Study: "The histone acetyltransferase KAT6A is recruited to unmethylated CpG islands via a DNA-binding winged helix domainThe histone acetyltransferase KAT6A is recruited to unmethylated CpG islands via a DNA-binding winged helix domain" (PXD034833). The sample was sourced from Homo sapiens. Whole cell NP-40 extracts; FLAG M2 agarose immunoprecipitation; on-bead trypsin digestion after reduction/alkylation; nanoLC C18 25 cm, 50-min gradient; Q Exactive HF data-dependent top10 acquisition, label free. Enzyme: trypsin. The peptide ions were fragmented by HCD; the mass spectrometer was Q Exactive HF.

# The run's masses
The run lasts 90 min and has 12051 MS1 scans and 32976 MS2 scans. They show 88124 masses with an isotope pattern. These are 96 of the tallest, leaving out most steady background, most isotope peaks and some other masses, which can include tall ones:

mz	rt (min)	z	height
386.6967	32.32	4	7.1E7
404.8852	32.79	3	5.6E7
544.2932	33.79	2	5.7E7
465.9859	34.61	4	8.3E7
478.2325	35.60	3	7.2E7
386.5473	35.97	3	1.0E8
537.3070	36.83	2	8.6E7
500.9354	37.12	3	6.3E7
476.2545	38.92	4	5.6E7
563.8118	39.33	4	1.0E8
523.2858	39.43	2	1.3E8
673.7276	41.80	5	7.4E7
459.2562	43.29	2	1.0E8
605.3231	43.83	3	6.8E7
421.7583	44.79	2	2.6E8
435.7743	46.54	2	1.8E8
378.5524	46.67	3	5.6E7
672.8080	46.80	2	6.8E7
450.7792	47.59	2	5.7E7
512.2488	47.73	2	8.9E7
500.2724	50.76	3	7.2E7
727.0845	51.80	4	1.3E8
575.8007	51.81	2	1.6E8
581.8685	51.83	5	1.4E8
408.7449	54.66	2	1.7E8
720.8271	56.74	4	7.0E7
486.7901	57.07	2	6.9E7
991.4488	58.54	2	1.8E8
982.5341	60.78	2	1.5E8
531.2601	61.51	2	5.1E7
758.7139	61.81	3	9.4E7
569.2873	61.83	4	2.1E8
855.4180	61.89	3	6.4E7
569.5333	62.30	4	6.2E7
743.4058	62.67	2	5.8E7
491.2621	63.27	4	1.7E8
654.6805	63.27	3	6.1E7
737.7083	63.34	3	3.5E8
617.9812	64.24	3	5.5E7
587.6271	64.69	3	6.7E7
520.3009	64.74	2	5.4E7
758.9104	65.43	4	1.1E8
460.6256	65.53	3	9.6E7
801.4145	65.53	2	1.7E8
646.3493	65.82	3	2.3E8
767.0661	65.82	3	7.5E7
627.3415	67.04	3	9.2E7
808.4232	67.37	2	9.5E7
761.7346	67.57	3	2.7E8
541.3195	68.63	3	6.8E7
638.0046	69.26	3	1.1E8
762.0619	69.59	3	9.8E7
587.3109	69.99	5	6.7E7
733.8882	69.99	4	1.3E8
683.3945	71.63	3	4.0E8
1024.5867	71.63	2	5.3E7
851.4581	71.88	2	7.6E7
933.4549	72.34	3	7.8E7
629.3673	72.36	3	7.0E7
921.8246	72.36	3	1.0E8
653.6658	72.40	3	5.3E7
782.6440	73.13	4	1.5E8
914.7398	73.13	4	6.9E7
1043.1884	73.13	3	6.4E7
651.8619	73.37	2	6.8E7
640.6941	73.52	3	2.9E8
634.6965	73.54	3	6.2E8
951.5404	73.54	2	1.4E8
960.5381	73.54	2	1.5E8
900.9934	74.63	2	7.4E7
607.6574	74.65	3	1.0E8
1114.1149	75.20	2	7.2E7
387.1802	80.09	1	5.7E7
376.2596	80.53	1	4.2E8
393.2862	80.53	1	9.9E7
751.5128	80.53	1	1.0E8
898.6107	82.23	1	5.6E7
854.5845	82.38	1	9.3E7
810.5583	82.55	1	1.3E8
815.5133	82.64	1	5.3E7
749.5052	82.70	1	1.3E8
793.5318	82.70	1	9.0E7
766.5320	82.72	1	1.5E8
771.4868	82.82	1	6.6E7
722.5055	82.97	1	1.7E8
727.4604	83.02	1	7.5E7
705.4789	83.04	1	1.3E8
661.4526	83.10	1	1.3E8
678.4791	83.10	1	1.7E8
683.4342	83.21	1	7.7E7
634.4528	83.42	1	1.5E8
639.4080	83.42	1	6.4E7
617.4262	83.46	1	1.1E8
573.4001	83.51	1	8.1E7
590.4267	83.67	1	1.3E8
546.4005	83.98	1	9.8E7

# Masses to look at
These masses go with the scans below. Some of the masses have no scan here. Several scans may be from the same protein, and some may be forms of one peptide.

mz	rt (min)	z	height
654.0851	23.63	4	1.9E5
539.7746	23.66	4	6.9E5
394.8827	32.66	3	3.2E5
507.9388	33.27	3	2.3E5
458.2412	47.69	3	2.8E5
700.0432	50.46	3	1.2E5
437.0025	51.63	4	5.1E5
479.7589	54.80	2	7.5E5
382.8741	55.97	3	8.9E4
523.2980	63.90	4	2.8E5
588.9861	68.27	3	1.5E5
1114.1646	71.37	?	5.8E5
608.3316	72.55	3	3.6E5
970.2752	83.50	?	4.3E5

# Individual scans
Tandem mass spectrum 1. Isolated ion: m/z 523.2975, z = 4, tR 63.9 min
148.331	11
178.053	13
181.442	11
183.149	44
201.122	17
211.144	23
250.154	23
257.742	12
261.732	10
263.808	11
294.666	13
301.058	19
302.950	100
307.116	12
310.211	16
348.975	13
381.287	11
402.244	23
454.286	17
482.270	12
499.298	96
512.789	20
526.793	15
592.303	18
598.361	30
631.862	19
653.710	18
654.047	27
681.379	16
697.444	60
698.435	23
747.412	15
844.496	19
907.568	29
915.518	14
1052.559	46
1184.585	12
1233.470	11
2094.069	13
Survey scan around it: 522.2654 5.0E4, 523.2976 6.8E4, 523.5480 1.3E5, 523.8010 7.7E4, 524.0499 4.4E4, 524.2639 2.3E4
Suggested sequence: MGITPLRNYHPIVVPGLGR (good)
Source protein: General transcription factor 3C polypeptide 1 (GTF3C1, Q12789)
Fragment annotation:
y5 2+ 250.154
internal-PIV 310.211
y4 402.244
y9 2+ 454.286
y5-NH3 482.270
y5 499.298
b10 2+ 592.303
y6 598.361
y18 3+ 653.710
y18 3+ 13C 654.047
y7 697.444
y15 2+ 844.496
y9 907.568

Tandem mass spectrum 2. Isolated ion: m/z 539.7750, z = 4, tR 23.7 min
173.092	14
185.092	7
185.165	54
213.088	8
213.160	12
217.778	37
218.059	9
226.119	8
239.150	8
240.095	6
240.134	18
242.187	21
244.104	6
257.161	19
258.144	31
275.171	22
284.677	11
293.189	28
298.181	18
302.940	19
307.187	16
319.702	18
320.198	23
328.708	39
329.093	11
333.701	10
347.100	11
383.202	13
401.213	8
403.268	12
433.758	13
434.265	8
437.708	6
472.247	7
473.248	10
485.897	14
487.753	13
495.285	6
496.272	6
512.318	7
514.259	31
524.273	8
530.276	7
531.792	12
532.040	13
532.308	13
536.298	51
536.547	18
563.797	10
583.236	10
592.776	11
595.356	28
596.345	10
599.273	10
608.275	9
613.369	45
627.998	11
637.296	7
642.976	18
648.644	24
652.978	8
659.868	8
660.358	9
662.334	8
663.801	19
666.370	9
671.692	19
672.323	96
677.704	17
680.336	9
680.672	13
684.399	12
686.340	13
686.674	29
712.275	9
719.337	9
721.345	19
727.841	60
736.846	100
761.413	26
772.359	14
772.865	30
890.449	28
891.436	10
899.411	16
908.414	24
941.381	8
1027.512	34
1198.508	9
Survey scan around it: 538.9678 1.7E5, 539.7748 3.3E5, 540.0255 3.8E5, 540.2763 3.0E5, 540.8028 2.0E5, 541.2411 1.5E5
Suggested sequence: VLKGNTAEGC(cam)VHETQEKQK (firm)
Source protein: Myb-binding protein 1A (MYBBP1A, Q9BQG0)
Fragment annotation:
internal-TA 173.092
a2 185.165
b2 213.160
internal-GC(cam) 218.059
internal-LK 242.187
y2-H2O 257.161
y2-NH3 258.144
y2 275.171
b6-H2O 2+ 298.181
b6 2+ 307.187
internal-EGC(cam)-H2O 329.093
b7-H2O 2+ 333.701
internal-EGC(cam) 347.100
internal-KGNT 401.213
y3 403.268
b5-NH3 495.285
b5 512.318
y8 2+ 514.259
y4 532.308
y9 2+ 563.797
b6-H2O 595.356
b6-NH3 596.345
b6 613.369
y17 3+ 648.644
y5 660.358
y11-NH3 2+ 663.801
y11 2+ 672.323
b7 684.399
y18 3+ 686.340
y18 3+ 13C 686.674
y12-H2O 2+ 727.841
y12 2+ 736.846
y6 761.413
y13 2+ 772.359
y7 890.449
y16-H2O 2+ 899.411
y16 2+ 908.414
y8 1027.512

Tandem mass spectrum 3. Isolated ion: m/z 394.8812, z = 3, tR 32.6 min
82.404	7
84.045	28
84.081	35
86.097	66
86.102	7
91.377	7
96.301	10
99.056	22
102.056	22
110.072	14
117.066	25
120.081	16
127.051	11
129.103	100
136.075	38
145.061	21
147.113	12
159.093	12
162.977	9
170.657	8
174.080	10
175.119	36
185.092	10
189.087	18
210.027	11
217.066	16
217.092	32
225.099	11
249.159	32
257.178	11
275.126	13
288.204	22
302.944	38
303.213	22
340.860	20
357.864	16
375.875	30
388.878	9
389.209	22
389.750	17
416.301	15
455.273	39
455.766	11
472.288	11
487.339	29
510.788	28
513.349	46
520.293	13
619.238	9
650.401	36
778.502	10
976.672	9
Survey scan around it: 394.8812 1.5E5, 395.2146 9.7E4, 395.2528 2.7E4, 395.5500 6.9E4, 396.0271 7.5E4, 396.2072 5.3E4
Suggested sequence: GSEMKYALKR (firm)
Source protein: Myb-binding protein 1A (MYBBP1A, Q9BQG0)
Fragment annotation:
E-H2O immonium 84.045
K-NH3 immonium 84.081
L/I immonium 86.097
E immonium 102.056
a2 117.066
b2-H2O 127.051
Y immonium 136.075
b2 145.061
y1 175.119
y2 303.213
y9 3+ 375.875
prec-H2O 3+ 388.878
prec-NH3 3+ 389.209
y6 2+ 389.750
y3 416.301
y7 2+ 455.273
y4 487.339
y8-H2O 2+ 510.788
y5 650.401
y6 778.502

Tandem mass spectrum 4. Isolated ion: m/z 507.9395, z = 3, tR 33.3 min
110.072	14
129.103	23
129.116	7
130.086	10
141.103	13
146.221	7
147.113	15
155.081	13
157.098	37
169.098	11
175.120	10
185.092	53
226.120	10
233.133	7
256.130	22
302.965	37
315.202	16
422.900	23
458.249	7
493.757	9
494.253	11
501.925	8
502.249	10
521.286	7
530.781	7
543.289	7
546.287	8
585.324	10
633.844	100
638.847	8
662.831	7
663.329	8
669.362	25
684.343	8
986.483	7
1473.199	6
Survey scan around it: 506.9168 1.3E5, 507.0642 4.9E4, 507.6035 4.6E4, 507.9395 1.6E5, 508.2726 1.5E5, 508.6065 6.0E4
Suggested sequence: SPAPGAPTRSPSTPAK (good)
Source protein: Myb-binding protein 1A (MYBBP1A, Q9BQG0)
Fragment annotation:
y1-H2O 129.103
y1-NH3 130.086
internal-PA-CO 141.103
y1 147.113
internal-PG 155.081
a2 157.098
internal-PA 169.098
b2 185.092
internal-APG 226.120
b3 256.130
y3 315.202
y13 3+ 422.900
y10 2+ 521.286
y13 2+ 633.844
y14 2+ 669.362

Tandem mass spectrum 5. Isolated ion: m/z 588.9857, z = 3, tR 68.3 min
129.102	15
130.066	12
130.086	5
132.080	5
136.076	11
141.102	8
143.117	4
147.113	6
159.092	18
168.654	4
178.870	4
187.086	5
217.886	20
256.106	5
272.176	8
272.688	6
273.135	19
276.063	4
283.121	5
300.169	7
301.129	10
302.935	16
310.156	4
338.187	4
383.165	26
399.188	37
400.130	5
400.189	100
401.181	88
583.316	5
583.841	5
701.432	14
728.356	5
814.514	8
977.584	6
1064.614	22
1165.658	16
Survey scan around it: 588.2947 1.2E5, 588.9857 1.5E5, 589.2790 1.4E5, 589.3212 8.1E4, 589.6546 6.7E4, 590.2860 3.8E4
Suggested sequence: NWIWTSYIINQAKK (firm)
Source protein: General transcription factor 3C polypeptide 1 (GTF3C1, Q12789)
Fragment annotation:
y1-H2O 129.102
y1-NH3 130.086
Y immonium 136.076
y1 147.113
W immonium 159.092
a2 273.135
b2-H2O 283.121
b2 301.129
prec-NH3 3+ 583.316
y6 701.432
y7 814.514
y8 977.584
y9 1064.614
y10 1165.658

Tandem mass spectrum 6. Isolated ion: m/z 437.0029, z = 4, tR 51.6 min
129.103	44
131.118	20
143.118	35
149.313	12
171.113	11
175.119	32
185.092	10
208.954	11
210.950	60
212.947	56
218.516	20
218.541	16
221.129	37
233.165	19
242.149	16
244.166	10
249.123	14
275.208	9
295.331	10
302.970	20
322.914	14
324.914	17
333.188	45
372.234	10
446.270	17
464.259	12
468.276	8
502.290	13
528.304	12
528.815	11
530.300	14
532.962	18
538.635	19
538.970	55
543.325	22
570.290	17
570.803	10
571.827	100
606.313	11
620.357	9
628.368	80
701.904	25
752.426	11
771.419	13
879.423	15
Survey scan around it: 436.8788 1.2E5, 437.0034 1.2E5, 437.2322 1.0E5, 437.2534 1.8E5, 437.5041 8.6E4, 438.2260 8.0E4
Suggested sequence: LQTFLSKRPMPLSAR (firm)
Source protein: General transcription factor 3C polypeptide 1 (GTF3C1, Q12789)
Fragment annotation:
y1 175.119
b2 242.149
y3 333.188
internal-SKR 372.234
y4 446.270
y8 2+ 464.259
y12 3+ 468.276
y9 2+ 528.304
y5 543.325
y10 2+ 571.827
y11 2+ 628.368
y12 2+ 701.904
y13 2+ 752.426
y7 771.419

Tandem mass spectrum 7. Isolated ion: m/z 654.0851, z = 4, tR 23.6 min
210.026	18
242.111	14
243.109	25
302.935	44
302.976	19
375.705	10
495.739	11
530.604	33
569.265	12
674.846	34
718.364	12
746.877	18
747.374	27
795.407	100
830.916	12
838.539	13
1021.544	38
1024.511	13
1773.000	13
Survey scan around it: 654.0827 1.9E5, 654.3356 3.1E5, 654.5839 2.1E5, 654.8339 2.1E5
Suggested sequence: NQKPSQVNGAPGSPTEPAGQKQHQK (good)
Source protein: Myb-binding protein 1A (MYBBP1A, Q9BQG0)
Fragment annotation:
internal-PGS 242.111
b2 243.109
y15 3+ 530.604
y12 2+ 674.846
y13 2+ 718.364
y14 2+ 746.877
y14 2+ 13C 747.374
y15 2+ 795.407
y16 2+ 830.916
y9 1021.544
b10 1024.511

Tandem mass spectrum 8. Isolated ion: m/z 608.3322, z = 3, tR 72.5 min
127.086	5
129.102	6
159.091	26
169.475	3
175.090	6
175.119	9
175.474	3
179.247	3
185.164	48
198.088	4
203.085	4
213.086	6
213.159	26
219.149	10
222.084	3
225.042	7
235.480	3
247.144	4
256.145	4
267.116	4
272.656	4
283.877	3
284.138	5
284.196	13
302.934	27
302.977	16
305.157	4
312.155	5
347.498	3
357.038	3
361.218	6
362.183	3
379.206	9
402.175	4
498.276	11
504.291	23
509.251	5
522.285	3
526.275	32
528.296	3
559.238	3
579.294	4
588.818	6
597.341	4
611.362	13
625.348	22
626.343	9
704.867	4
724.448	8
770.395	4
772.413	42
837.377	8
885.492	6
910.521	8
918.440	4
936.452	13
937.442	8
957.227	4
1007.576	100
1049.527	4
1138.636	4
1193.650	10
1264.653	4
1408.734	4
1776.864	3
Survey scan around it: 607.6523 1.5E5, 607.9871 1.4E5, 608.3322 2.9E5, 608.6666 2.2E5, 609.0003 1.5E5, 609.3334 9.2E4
Suggested sequence: LVAMGSAWPWLLHSVR (firm)
Source protein: General transcription factor 3C polypeptide 1 (GTF3C1, Q12789)
Fragment annotation:
W immonium 159.091
internal-AM-CO 175.090
y1 175.119
a2 185.164
internal-AM 203.085
b2 213.159
internal-WP-CO 256.145
internal-WP 284.138
b3 284.196
y3 361.218
internal-GSAW 402.175
y4 498.276
y8 2+ 504.291
y9-NH3 2+ 588.818
y5 611.362
y12 2+ 704.867
y6 724.448
y13 2+ 770.395
y7 910.521
y8 1007.576
y9 1193.650
y12 1408.734
Probably mixed in: MYKTTPDVIFVFGFR, charge 3, m/z 607.65; its peaks: y3 379.206, y4 526.275, y6 772.413, b7 837.377, y7 885.492, b8 936.452, b9 1049.527

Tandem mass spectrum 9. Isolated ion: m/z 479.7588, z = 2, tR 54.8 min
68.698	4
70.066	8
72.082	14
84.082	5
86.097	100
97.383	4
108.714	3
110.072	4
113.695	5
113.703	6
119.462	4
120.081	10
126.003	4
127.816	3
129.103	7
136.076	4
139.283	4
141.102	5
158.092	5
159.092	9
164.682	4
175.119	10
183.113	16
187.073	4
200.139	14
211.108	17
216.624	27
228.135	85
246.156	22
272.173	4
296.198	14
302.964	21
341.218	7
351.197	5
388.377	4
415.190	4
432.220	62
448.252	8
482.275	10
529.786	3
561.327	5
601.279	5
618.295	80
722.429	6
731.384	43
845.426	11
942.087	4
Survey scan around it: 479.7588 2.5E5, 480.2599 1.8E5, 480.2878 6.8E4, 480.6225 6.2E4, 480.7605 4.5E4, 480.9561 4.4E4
Suggested sequence: LNIWGEAR (firm)
Source protein: General transcription factor 3C polypeptide 1 (GTF3C1, Q12789)
Fragment annotation:
L/I immonium 86.097
y1-NH3 158.092
W immonium 159.092
y1 175.119
internal-GE 187.073
a2 200.139
b2-NH3 211.108
b2 228.135
y2 246.156
b3 341.218
y4-NH3 415.190
y4 432.220
y5 618.295
y6 731.384
y7 845.426

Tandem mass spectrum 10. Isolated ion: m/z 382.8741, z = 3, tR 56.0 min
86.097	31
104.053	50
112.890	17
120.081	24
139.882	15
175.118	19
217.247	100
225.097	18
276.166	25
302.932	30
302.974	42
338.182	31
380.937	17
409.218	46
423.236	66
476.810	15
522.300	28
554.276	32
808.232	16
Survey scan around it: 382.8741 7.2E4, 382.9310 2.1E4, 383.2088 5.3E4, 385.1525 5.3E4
Suggested sequence: SHLALAMFTR (firm)
Source protein: Zinc finger protein 462 (ZNF462, Q96JM2)
Fragment annotation:
L/I immonium 86.097
M immonium 104.053
F immonium 120.081
y1 175.118
b2 225.097
y2 276.166
b3 338.182
b4 409.218
y3 423.236
b5 522.300
y4 554.276

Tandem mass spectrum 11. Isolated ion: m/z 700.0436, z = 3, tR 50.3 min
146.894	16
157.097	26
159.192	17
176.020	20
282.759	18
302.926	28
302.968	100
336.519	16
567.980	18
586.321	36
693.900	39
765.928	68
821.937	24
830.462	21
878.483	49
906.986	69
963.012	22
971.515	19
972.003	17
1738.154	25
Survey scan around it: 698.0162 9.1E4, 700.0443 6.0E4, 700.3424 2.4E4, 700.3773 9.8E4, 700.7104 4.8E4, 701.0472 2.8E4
Suggested sequence: GVEGPQGSPRPPAPIQQLNR (good)
Source protein: Zinc finger protein 462 (ZNF462, Q96JM2)
Fragment annotation:
b2 157.097
y12 2+ 693.900
y14 2+ 765.928
y16 2+ 878.483
y17 2+ 906.986
y18 2+ 971.515

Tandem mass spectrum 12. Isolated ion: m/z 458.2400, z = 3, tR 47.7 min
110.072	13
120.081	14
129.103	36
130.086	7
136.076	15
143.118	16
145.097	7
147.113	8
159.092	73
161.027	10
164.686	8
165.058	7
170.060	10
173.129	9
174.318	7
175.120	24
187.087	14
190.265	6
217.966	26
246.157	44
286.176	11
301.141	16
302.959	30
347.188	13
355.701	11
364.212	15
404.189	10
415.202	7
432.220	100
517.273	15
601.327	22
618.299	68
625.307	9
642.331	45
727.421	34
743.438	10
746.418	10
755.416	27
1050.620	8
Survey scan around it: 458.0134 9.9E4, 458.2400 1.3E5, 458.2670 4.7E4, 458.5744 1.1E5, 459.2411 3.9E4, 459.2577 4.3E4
Against scan 9, this peptide measures about 414.20 Da heavier. The peaks in common include scan 9's y1, y2, y4 and y5. Shifted by that mass: that scan's b2 to 642.331 (b6 here), b3 to 755.416 (b7 here).
Suggested sequence: GNSRLNIWGEAR (firm)
Source protein: General transcription factor 3C polypeptide 1 (GTF3C1, Q12789)
Fragment annotation:
W immonium 159.092
y1 175.120
y2 246.157
y5-NH3 2+ 301.141
b4 415.202
y4 432.220
y10 2+ 601.327
y5 618.299
b6-NH3 625.307
b6 642.331
a7 727.421
b7 755.416

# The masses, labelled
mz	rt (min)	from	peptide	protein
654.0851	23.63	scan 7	NQKPSQVNGAPGSPTEPAGQKQHQK	MYBBP1A
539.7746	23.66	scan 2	VLKGNTAEGC(cam)VHETQEKQK	MYBBP1A
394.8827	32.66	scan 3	GSEMKYALKR	MYBBP1A
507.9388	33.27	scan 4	SPAPGAPTRSPSTPAK	MYBBP1A
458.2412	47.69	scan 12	GNSRLNIWGEAR	GTF3C1
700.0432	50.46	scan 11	GVEGPQGSPRPPAPIQQLNR	ZNF462
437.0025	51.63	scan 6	LQTFLSKRPMPLSAR	GTF3C1
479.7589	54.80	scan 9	LNIWGEAR	GTF3C1
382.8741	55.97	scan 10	SHLALAMFTR	ZNF462
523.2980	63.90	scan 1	MGITPLRNYHPIVVPGLGR	GTF3C1
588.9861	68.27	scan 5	NWIWTSYIINQAKK	GTF3C1
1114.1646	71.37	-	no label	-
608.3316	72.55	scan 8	LVAMGSAWPWLLHSVR	GTF3C1
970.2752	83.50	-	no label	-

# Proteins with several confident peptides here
- Scans 1, 5, 6, 8, 9 and 12: 6 peptides of General transcription factor 3C polypeptide 1 (GTF3C1, Q12789). These scans cover residues 771-789, 1130-1143, 1156-1182 and 1803-1818 of its 2109 residues.
- Scans 2, 3, 4 and 7: 4 peptides of Myb-binding protein 1A (MYBBP1A, Q9BQG0). These scans cover residues 67-76, 933-951, 1232-1247 and 1255-1279 of its 1328 residues.
- Scans 10 and 11: 2 peptides of Zinc finger protein 462 (ZNF462, Q96JM2). These scans cover residues 1159-1178 and 2012-2021 of its 2506 residues.